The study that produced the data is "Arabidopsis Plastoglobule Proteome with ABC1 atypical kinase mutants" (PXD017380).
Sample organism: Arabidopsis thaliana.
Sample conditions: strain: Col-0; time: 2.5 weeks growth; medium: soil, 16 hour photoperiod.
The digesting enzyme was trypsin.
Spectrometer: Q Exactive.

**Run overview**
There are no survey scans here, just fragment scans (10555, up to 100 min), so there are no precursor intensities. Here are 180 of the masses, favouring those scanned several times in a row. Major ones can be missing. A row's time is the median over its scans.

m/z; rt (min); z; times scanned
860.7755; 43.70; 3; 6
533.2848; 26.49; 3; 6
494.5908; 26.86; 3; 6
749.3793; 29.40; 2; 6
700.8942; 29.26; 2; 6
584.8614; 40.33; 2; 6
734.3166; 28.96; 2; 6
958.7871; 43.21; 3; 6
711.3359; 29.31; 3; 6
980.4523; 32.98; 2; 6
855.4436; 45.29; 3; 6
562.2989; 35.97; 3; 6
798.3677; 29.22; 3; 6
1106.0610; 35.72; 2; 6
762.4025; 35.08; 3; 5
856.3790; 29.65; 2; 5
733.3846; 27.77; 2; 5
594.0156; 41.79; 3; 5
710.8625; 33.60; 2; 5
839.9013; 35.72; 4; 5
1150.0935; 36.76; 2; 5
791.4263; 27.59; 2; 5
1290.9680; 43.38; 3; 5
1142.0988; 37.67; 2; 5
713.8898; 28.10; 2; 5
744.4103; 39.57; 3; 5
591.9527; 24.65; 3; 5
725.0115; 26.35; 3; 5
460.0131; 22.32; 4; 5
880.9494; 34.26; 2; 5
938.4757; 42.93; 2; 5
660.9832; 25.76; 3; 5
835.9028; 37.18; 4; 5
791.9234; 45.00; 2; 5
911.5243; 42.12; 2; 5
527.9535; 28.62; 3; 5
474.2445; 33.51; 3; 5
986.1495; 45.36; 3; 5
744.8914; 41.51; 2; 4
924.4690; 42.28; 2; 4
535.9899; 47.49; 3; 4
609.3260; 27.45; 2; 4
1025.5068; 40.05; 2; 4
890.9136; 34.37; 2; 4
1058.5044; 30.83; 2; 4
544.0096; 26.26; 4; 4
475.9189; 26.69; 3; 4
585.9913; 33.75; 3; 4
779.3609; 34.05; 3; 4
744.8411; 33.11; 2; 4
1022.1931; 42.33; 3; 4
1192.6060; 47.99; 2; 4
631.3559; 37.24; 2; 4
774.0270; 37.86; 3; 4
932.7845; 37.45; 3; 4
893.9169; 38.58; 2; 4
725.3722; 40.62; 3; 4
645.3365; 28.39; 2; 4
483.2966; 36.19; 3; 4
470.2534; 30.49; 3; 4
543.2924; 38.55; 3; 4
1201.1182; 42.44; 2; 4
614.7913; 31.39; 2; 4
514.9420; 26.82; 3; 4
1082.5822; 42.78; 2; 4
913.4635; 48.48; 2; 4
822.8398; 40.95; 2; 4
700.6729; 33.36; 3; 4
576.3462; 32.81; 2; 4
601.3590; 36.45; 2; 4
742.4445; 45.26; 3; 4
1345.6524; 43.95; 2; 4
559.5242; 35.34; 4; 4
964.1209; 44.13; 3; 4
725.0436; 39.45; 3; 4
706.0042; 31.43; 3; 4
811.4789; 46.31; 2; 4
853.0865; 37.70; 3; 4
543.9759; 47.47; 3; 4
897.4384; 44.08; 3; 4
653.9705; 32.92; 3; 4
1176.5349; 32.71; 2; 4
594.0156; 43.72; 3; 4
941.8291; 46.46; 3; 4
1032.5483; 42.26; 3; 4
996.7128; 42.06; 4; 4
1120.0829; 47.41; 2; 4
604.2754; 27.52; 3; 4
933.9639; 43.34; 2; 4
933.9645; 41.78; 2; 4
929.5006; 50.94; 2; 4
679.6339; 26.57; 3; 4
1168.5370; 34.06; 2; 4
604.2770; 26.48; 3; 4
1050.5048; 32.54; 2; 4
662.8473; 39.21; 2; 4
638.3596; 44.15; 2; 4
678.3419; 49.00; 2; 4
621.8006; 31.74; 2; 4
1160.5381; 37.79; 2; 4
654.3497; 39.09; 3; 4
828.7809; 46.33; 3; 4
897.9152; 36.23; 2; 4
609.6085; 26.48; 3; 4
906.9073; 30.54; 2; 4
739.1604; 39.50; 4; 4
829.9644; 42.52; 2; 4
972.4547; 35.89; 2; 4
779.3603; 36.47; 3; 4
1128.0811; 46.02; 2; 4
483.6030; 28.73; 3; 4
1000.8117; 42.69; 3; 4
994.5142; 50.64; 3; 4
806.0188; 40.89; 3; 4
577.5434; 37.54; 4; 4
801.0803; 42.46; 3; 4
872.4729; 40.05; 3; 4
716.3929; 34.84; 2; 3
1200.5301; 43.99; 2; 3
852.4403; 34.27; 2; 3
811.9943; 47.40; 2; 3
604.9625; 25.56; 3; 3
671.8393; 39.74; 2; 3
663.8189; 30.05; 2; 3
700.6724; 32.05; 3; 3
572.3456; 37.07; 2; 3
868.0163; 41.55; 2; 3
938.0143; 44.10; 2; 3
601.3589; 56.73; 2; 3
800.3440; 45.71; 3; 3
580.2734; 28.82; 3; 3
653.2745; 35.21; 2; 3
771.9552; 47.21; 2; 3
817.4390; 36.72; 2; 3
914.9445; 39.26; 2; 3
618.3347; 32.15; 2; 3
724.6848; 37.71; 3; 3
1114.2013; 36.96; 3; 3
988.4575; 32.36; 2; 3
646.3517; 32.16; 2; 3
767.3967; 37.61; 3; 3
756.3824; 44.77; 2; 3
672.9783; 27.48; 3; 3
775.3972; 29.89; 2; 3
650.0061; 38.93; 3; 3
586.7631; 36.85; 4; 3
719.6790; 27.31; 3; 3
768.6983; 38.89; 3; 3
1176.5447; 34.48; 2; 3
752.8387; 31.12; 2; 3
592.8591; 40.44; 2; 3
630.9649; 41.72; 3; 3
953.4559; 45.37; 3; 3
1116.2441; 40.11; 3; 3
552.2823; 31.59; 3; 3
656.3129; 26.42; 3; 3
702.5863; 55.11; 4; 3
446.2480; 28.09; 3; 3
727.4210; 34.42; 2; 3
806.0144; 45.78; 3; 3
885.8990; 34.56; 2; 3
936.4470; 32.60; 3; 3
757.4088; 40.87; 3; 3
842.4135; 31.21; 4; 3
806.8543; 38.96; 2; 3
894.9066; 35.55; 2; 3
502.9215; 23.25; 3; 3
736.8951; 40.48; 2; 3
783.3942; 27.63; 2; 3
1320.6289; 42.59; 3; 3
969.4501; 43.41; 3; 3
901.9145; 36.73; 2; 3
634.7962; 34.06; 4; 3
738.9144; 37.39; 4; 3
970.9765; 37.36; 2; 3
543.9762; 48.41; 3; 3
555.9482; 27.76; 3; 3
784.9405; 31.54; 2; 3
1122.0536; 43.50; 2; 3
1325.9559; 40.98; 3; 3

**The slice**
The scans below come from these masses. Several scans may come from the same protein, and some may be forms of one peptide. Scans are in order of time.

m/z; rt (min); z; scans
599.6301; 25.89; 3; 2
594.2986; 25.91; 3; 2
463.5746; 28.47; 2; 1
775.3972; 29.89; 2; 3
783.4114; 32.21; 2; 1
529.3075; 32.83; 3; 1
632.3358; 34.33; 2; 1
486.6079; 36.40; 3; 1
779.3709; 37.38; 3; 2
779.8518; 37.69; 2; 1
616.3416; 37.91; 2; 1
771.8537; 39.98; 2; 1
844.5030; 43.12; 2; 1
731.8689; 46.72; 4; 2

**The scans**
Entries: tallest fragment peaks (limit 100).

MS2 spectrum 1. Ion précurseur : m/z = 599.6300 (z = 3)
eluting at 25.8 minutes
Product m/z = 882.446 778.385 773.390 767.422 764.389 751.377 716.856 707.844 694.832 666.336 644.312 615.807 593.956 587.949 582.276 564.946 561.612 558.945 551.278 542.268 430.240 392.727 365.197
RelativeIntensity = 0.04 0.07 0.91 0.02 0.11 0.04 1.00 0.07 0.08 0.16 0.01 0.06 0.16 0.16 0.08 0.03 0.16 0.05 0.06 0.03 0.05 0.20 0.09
Interpreted peaks: y4 at 430.240; y7(2+) +TPR at 392.727; y9(2+) +W[Oxidation]D at 551.278; y10(2+) +E at 615.807; y11(2+) +T at 666.336; y12(2+) +T at 716.856; y13(2+) +I at 773.390; b3 +NHI at 365.197; y7-NH3 at 767.422; y8-NH3 at 882.446; y9-H2O(2+) at 542.268; y12-H2O(2+) at 707.844; y13-H2O(2+) at 764.389; p-NH3(3+) at 593.956
Assignment: NHITTEW[Oxidation]DTPRPSAR - 0.40

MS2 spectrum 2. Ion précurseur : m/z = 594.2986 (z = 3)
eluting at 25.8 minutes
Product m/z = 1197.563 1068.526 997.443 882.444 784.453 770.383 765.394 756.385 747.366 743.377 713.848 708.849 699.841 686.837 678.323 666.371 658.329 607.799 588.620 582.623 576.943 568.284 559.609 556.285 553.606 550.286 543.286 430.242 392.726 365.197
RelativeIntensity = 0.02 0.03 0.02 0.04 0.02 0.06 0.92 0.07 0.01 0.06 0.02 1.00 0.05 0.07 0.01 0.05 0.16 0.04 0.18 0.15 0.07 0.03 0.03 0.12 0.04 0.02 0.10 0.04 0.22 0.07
Interpreted peaks: y4 at 430.242; y7 +TPR at 784.453; y7(2+) at 392.726; y9(2+) +WD at 543.286; y10(2+) +E at 607.799; y11(2+) +T at 658.329; y12(2+) +T at 708.849; y13(2+) +I at 765.394; y14(3+) +H at 556.285; b3 +NHI at 365.197; b8 at 997.443; y6-NH3 at 666.371; y8-NH3 at 882.444; y9-NH3 at 1068.526; y10-NH3 at 1197.563; y12-H2O(2+) at 699.841; y13-H2O(2+) at 756.385; b6-H2O at 678.323; p-NH3(3+) at 588.620
Assignment: NHITTEWDTPRPSAR - 0.99

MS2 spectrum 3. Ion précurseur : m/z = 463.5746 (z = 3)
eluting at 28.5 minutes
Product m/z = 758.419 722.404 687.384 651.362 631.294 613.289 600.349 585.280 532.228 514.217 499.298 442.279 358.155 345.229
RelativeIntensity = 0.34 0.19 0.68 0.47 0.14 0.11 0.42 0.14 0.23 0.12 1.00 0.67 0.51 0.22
Interpreted peaks: y3 +GIR at 345.229; y4 +P at 442.279; y5 +G at 499.298; y6 +T at 600.349; y7 +S at 687.384; y8 +A at 758.419; b5 at 532.228; b6 +V at 631.294; b5-H2O at 514.217; b6-H2O at 613.289
Assignment: SSVEEVASTGPGIR - 0.99

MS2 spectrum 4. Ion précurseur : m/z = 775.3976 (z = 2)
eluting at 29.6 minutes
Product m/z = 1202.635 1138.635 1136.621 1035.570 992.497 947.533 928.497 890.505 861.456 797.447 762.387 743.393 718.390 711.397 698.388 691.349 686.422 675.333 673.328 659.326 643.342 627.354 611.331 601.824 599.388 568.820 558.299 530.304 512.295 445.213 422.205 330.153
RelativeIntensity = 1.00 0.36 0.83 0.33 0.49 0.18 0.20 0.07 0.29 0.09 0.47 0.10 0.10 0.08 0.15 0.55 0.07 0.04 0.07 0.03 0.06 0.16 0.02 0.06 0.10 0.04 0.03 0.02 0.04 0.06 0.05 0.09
Interpreted peaks: y3 +M[Oxidation]QK at 422.205; y6 +PTA at 691.349; y7 +A at 762.387; y8 +V at 861.456; y9 +M at 992.497; y11 +PI at 1202.635; y11(2+) at 601.824; y12(2+) +M[Oxidation] at 675.333; b4 at 445.213; b5 +I at 558.299; y6-CH4SO at 627.354; y7-CH4SO at 698.388; y9-CH4SO at 928.497; y11-CH4SO at 1138.635; y12-CH4SO(2+) at 643.342; b3-H2O at 330.153; a5 at 530.304; PIMVA internal at 512.295
Assignment: ISM[Oxidation]PIMVAPTAM[Oxidation]QK - 0.99

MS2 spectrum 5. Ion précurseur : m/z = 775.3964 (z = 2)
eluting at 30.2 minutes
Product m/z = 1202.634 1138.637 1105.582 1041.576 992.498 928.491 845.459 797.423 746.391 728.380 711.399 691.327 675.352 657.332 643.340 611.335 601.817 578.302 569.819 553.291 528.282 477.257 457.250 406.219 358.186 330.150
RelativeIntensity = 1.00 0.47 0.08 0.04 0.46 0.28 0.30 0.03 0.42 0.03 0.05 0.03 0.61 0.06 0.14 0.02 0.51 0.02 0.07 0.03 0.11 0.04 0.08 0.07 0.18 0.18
The same precursor as scan 4. A modification may sit on another residue here, which would move the fragments between the two sites. Shared peaks include scan 4's y9, y11 and y11(2+).
Interpreted peaks: y3 +MQK at 406.219; y4 +A at 477.257; y5 +T at 578.302; y6 +P at 675.352; y7 +A at 746.391; y8 +V at 845.459; y9 +M[Oxidation] at 992.498; y10 +I at 1105.582; y10(2+) at 553.291; y11 +P at 1202.634; y11(2+) at 601.817; y6-H2O at 657.332; y7-H2O at 728.380; y9-CH4SO at 928.491; y10-CH4SO at 1041.576; y11-CH4SO at 1138.637; y11-CH4SO(2+) at 569.819; b3-H2O at 330.150; PIM[Oxidation]V internal at 457.250
Assignment: ISM[Oxidation]PIM[Oxidation]VAPTAMQK - 0.99

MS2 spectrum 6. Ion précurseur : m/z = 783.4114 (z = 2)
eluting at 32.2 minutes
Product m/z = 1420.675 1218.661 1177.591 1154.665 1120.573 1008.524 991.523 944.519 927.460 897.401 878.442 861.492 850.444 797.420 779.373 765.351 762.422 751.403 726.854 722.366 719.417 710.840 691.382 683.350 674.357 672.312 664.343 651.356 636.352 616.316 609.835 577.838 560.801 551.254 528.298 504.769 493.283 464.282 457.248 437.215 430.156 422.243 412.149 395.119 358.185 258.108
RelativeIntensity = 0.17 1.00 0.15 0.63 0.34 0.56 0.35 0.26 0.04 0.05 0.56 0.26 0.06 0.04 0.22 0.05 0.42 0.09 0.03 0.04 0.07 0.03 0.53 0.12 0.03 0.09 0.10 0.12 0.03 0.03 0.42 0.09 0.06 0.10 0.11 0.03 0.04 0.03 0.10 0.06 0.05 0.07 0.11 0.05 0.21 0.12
Interpreted peaks: y3 +FQK at 422.243; y4 +A at 493.283; y6 +PT at 691.382; y7 +A at 762.422; y8 +V at 861.492; y9 +M[Oxidation] at 1008.524; y9(2+) at 504.769; y11 +PI at 1218.661; y11(2+) at 609.835; y12(2+) +M[Oxidation] at 683.350; y6-NH3 at 674.357; y11-CH4SO at 1154.665; y11-CH4SO(2+) at 577.838; y12-CH4SO(2+) at 651.356; M[Oxidation]PI internal at 358.185; PIM[Oxidation]V internal at 457.248
Assignment: ISM[Oxidation]PIM[Oxidation]VAPTAFQK - 0.99

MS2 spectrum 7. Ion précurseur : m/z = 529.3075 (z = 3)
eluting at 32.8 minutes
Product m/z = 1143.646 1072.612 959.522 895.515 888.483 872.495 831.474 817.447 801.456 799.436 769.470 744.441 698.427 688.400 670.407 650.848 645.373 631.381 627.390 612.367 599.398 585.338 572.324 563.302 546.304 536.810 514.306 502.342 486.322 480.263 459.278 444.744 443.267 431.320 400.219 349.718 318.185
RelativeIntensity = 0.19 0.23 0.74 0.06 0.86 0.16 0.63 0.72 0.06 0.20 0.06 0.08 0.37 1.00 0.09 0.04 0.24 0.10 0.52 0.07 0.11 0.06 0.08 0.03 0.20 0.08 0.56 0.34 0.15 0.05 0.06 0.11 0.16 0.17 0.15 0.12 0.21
Interpreted peaks: y5 at 502.342; y6 +E at 631.381; y7 +G at 688.400; y8 +E at 817.447; y9 +A at 888.483; y9(2+) at 444.744; y10 +A at 959.522; y10(2+) at 480.263; y11 +L at 1072.612; y11(2+) at 536.810; y12 +A at 1143.646; y12(2+) at 572.324; b4 at 443.267; b5 +A at 514.306; b6 +L at 627.390; b7 +A at 698.427; b8 +A at 769.470; y8-H2O at 799.436; y8-H2O(2+) at 400.219; a6 at 599.398; VFA internal at 318.185
Assignment: PVVFALAAEGEAGVKK - 0.99

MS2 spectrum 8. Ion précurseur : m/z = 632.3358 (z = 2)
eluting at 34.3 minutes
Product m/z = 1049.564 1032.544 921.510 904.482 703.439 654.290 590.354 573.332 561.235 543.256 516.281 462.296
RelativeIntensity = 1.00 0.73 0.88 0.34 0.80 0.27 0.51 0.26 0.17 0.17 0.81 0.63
Interpreted peaks: y4 at 462.296; y5 +Q at 590.354; y6 +L at 703.439; y7 +W[Dioxidation] at 921.510; y8 +Q at 1049.564; b4 at 561.235; y5-NH3 at 573.332; y7-NH3 at 904.482; y8-NH3 at 1032.544; y8-H2O(2+) at 516.281
Assignment: DVQW[Dioxidation]LQTITK - 0.90

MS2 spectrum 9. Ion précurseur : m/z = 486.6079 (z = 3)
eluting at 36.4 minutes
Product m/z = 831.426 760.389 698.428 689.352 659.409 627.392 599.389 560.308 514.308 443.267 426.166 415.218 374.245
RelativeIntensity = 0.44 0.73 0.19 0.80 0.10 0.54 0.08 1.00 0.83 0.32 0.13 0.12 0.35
Relative to scan 7, this peptide measures about 128.10 Da lighter. Recurring here: that scan's b4, b5, b6 and b7. Shifted by that mass: scan 7's y5 to 374.245 (y4 here), y7 to 560.308 (y6 here), y8 to 689.352 (y7 here), y9 to 760.389 (y8 here), y10 to 831.426 (y9 here).
Interpreted peaks: y4 at 374.245; y6 +GE at 560.308; y7 +E at 689.352; y8 +A at 760.389; y9 +A at 831.426; b4 at 443.267; b5 +A at 514.308; b6 +L at 627.392; b7 +A at 698.428
Assignment: PVVFALAAEGEAGVK - 0.99

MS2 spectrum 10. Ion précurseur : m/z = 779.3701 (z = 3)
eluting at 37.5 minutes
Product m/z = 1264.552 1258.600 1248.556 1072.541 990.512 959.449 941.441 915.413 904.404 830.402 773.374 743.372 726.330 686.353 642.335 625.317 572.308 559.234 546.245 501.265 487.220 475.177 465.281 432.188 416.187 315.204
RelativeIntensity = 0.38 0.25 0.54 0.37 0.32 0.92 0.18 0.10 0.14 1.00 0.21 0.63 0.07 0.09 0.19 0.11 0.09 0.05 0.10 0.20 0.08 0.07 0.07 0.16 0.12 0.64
Interpreted peaks: -
Assignment: not identified
Some peaks fit a peptide that may have been co-isolated: M[Oxidation]GINPIM[Oxidation]MSAGELESGNAGEPAK, 3+, precursor 779.36. Ions: y3 at 315.204; b4 at 432.188; y5 at 501.265; y8 at 743.372; y9 at 830.402; y10 at 959.449

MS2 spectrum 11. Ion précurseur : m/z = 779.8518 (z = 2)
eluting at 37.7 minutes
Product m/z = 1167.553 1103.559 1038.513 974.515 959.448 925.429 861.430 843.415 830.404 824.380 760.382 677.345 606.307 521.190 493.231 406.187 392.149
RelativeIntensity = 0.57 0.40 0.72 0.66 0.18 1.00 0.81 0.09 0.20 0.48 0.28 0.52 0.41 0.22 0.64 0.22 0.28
Interpreted peaks: y3 +GC[Carbamidomethyl]R[Methyl] at 406.187; y5 +LS at 606.307; y6 +A at 677.345; y7 +M[Oxidation] at 824.380; y8 +T at 925.429; y9 +L at 1038.513; y10 +E at 1167.553; b3 +DEF at 392.149; b4 +E at 521.190; y7-CH4SO at 760.382; y8-CH4SO at 861.430; y9-CH4SO at 974.515; y10-CH4SO at 1103.559
Assignment: DEFELTM[Oxidation]ALSGC[Carbamidomethyl]R[Methyl] - 0.90

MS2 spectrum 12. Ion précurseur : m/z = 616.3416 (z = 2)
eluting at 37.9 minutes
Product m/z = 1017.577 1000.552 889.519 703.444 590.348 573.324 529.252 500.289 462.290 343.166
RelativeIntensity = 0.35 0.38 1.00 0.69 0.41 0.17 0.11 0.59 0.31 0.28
Compared with scan 8, the neutral mass is about 31.99 Da lighter. The peaks in common include that scan's y4, y5 and y6. Shifted by that mass: that scan's y7 to 889.519, y8 to 1017.577.
Interpreted peaks: y4 at 462.290; y5 +Q at 590.348; y6 +L at 703.444; y7 +W at 889.519; y8 +Q at 1017.577; b3 +DVQ at 343.166; y5-NH3 at 573.324; y8-NH3 at 1000.552; y8-H2O(2+) at 500.289
Assignment: DVQWLQTITK - 0.99

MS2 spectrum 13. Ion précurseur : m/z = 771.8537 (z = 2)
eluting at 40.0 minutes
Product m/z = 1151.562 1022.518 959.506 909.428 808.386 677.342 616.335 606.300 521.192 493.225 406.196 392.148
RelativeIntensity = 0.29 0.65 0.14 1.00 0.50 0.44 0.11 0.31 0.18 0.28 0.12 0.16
Relative to scan 11, the neutral mass is about 16.00 Da lighter. Recurring here: that scan's b3, b4 and y6. Shifted by that mass: that scan's y7 to 808.386, y8 to 909.428, y9 to 1022.518, y10 to 1151.562.
Interpreted peaks: y4 at 493.225; y6 +AL at 677.342; y7 +M at 808.386; y8 +T at 909.428; y9 +L at 1022.518; y10 +E at 1151.562; b3 +DEF at 392.148; b4 +E at 521.192
Assignment: DEFELTMALSGC[Carbamidomethyl]R[Methyl] - 0.85

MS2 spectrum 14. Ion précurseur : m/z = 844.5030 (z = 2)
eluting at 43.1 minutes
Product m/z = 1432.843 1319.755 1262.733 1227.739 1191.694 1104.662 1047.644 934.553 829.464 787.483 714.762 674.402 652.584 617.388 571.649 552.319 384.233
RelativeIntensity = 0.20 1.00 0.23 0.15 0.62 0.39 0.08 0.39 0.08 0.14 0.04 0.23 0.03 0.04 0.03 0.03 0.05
Interpreted peaks: y5 at 617.388; y6 +G at 674.402; y7 +I at 787.483; y8 +F at 934.553; y9 +I at 1047.644; y10 +G at 1104.662; y11 +S at 1191.694; y12 +A at 1262.733; y13 +G at 1319.755; y14 +L at 1432.843; b13 at 1227.739
Assignment: ALALGASGIFIGRPVVF - 0.99

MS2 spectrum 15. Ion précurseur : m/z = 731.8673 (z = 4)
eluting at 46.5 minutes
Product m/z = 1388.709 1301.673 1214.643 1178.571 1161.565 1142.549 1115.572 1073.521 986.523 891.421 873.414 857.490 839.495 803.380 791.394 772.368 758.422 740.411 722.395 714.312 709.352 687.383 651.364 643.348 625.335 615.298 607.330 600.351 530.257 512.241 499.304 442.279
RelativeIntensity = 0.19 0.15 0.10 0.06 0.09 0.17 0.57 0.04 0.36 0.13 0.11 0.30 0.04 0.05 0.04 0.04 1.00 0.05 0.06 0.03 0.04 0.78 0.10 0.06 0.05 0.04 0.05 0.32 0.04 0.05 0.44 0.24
Against scan 3, the neutral mass is about 1535.74 Da heavier. Recurring here: scan 3's y4, y5, y6, y7 and y8.
Interpreted peaks: y4 at 442.279; y5 +G at 499.304; y6 +T at 600.351; y7 +S at 687.383; y8 +A at 758.422; y9 +V at 857.490; y10 +E at 986.523; y11 +E at 1115.572; y12 +V at 1214.643; y13 +S at 1301.673; y14 +S at 1388.709; b7 at 530.257; b8 +I at 643.348; b10 +M[Oxidation]T at 891.421; b13 +LSS at 1178.571; y8-H2O at 740.411; b7-H2O at 512.241; b8-H2O at 625.335; b9-H2O at 772.368; b10-H2O at 873.414; b12-H2O at 1073.521
Assignment: AASAAGTIM[Oxidation]TLSSWATSSVEEVASTGPGIR - 0.99

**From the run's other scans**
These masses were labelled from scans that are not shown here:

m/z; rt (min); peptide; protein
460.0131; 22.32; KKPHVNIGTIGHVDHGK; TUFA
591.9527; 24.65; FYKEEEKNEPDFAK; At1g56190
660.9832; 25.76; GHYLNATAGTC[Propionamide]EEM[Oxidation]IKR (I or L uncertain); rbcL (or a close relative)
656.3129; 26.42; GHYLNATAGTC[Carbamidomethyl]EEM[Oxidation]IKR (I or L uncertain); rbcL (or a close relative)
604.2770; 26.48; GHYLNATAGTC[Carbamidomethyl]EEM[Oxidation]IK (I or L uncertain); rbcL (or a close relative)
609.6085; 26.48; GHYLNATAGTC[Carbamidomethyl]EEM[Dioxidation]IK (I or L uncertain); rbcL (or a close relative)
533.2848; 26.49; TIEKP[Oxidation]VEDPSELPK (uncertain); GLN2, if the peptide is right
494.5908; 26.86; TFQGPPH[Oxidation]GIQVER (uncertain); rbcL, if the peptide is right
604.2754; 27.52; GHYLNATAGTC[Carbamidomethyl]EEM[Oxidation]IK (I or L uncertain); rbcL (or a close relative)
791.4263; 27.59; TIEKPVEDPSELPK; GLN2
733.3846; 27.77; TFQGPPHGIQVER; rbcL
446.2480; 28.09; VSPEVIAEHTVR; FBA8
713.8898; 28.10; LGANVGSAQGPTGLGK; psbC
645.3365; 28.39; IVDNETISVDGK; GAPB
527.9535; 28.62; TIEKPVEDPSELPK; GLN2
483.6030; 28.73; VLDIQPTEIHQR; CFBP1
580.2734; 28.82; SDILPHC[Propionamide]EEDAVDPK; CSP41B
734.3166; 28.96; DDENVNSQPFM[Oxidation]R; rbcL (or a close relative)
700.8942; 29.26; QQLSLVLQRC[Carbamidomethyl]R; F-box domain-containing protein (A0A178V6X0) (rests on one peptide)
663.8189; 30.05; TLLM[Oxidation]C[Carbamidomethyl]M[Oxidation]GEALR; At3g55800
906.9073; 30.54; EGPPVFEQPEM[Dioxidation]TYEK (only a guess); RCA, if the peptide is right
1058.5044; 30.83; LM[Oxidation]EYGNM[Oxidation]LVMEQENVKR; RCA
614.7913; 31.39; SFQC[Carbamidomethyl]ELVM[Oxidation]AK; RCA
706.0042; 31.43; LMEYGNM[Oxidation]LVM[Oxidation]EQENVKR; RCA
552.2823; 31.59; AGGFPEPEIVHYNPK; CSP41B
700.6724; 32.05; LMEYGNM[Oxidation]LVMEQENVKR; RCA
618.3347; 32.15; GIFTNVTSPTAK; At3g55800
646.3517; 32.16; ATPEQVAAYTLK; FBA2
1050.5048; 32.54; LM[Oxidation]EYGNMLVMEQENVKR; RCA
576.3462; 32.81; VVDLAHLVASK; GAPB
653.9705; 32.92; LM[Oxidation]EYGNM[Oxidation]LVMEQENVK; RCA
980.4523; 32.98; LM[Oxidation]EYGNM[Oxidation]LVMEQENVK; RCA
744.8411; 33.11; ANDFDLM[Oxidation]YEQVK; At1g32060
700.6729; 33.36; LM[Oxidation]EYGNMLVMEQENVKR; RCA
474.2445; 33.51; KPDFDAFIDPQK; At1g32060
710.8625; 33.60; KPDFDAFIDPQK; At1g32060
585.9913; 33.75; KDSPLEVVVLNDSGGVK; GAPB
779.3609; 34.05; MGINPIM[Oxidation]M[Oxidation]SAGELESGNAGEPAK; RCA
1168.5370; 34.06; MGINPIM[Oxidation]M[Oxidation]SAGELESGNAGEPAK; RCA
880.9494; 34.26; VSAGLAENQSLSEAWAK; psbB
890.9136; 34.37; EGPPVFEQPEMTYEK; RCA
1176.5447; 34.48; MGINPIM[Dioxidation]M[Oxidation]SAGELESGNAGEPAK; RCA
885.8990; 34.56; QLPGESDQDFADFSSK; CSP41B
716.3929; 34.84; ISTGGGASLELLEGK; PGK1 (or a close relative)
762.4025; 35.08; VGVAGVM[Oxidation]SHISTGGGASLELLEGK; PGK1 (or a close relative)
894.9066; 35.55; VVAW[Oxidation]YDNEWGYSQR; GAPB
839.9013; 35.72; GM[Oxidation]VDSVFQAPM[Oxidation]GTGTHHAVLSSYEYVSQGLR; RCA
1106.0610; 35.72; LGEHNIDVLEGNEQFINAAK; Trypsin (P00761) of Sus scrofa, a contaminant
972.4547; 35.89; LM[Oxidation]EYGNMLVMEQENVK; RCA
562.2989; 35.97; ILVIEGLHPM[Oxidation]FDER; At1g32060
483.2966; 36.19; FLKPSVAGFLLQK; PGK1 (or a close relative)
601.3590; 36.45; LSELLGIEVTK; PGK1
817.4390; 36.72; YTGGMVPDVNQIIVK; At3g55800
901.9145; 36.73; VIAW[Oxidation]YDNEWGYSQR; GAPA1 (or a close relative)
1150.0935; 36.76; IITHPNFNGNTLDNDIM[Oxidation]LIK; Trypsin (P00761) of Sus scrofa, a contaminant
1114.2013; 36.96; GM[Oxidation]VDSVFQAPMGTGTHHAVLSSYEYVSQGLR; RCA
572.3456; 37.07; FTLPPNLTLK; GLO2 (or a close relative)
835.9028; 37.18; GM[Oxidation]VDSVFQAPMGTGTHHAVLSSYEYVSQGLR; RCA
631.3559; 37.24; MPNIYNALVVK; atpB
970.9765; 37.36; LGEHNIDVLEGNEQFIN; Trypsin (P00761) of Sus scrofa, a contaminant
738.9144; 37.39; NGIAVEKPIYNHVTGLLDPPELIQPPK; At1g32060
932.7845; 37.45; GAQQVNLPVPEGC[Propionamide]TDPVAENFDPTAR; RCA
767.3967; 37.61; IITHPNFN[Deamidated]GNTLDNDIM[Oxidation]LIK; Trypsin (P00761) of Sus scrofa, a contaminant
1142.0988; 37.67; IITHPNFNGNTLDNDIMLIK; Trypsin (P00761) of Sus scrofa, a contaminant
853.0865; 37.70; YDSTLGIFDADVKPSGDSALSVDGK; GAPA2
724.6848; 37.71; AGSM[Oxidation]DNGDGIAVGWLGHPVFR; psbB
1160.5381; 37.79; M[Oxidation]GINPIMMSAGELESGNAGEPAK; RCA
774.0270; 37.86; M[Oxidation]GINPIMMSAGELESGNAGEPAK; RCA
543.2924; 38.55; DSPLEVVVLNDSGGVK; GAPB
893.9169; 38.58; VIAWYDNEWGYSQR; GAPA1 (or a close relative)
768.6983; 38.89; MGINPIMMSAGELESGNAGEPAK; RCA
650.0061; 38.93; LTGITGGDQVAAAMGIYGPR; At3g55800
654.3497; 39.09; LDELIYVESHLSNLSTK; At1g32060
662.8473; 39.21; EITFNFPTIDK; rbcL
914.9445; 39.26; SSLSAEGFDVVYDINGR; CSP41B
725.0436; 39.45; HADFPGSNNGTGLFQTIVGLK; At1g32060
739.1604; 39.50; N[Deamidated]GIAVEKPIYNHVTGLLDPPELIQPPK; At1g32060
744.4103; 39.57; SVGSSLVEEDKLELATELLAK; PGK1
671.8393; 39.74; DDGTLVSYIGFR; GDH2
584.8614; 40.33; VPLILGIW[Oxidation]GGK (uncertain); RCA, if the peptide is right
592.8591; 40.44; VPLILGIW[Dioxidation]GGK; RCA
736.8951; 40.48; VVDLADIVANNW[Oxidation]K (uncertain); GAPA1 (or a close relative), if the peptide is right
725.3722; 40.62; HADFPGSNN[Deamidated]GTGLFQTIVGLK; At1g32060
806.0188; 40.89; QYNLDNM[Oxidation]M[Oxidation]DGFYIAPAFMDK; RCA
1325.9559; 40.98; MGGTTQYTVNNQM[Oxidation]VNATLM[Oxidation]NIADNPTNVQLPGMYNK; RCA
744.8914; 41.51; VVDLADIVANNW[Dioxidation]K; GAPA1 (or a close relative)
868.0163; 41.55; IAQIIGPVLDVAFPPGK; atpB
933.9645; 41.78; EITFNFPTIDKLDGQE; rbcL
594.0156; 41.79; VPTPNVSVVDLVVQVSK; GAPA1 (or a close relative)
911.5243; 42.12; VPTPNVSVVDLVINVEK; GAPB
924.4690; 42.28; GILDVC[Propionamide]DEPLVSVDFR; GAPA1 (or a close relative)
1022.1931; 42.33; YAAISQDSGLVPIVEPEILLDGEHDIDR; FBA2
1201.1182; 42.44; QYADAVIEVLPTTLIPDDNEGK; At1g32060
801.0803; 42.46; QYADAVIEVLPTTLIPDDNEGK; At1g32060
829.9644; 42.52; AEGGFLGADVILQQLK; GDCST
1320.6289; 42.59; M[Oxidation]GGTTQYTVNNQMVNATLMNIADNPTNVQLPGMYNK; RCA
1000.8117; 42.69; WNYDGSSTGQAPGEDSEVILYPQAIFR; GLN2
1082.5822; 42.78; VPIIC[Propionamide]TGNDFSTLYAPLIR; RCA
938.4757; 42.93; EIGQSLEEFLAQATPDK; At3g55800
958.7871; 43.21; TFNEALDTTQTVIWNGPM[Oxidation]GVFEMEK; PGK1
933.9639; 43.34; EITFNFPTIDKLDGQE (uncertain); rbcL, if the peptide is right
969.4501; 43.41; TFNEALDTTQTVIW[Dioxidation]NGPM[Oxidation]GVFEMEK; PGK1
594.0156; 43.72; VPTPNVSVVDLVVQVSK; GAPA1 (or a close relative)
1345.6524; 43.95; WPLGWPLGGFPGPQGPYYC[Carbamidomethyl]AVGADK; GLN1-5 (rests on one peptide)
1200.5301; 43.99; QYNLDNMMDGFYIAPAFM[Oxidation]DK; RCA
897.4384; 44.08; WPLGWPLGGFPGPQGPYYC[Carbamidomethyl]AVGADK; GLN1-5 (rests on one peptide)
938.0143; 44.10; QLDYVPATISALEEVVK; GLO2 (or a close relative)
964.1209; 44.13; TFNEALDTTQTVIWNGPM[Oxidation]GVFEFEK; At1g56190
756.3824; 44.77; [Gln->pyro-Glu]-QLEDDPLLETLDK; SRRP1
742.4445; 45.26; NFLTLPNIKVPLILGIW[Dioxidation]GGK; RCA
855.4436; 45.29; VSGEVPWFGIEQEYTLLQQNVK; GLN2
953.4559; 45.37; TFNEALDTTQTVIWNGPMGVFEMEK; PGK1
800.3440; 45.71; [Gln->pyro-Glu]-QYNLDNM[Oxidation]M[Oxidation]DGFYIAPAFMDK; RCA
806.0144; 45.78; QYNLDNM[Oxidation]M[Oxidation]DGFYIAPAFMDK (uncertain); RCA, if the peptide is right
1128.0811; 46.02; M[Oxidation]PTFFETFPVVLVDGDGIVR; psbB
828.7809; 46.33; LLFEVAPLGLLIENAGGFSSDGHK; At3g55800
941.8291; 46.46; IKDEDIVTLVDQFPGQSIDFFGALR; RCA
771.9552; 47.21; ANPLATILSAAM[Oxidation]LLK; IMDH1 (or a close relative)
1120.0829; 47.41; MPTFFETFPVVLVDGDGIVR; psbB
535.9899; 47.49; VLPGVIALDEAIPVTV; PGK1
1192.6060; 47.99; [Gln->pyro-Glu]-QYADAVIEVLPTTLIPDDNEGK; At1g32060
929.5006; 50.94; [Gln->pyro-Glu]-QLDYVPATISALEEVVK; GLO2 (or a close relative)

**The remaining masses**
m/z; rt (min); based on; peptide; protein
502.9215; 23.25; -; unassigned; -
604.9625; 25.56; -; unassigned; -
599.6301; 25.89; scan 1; NHITTEW[Oxidation]DTPRPSAR (only a guess); a variant or close relative of GLO2, if the peptide is right
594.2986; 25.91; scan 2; NHITTEWDTPRPSAR; a variant or close relative of GLO2
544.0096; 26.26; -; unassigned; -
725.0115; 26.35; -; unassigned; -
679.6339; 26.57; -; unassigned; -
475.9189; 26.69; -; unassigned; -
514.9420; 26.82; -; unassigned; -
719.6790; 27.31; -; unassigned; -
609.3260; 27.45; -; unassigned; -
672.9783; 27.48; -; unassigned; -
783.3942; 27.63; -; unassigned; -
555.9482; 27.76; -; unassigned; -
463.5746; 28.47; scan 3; SSVEEVASTGPGIR; GLO2 (or a close relative)
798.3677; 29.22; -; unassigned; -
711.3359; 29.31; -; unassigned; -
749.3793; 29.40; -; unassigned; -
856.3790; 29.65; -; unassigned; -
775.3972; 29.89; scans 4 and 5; ISM[Oxidation]PIM[Oxidation]VAPTAMQK; a variant or close relative of GLO2
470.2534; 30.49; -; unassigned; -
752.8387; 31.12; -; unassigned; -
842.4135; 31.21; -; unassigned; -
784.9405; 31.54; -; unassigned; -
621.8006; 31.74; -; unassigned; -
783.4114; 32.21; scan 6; ISM[Oxidation]PIM[Oxidation]VAPTAFQK; GLO2
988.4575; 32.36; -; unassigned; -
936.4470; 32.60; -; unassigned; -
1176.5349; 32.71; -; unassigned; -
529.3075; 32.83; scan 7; PVVFALAAEGEAGVKK; GLO2
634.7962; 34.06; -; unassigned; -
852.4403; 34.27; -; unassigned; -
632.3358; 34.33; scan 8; DVQW[Dioxidation]LQTITK; a variant or close relative of GLO2
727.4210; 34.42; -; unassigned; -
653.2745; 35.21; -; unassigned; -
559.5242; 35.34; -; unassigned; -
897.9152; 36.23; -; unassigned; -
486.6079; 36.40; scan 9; PVVFALAAEGEAGVK; GLO2
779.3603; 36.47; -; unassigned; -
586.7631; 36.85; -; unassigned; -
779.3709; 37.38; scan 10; unassigned; -
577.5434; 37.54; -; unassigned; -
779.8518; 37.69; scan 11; DEFELTM[Oxidation]ALSGC[Carbamidomethyl]R[Methyl]; GLO2 (or a close relative)
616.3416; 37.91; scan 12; DVQWLQTITK; a variant or close relative of GLO2
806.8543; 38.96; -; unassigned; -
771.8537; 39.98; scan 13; DEFELTMALSGC[Carbamidomethyl]R[Methyl]; GLO2 (or a close relative)
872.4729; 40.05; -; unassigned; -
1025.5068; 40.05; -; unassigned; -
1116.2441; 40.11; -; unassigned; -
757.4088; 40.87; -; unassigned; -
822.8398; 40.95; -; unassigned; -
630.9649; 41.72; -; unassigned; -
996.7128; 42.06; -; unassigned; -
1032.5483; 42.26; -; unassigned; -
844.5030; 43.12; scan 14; ALALGASGIFIGRPVVF; GLO2 (or a close relative)
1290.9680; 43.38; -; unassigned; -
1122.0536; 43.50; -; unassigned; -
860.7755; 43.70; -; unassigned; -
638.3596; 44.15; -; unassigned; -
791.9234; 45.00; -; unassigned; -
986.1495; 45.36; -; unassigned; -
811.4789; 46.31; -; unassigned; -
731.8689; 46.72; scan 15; AASAAGTIM[Oxidation]TLSSWATSSVEEVASTGPGIR; GLO2 (or a close relative)
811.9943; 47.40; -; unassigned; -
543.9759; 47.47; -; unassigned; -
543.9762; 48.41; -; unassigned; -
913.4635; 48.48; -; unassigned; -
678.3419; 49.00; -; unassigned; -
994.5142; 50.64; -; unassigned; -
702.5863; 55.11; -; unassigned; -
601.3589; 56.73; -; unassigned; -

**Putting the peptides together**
- Scans 2, 3, 4, 5, 6, 7, 8, 9, 11, 12, 13, 14 and 15: 10 peptides of Glycolate oxidase 2 (GLO2, Q9LRS0) or of its close relatives. Scan 1 may belong here too.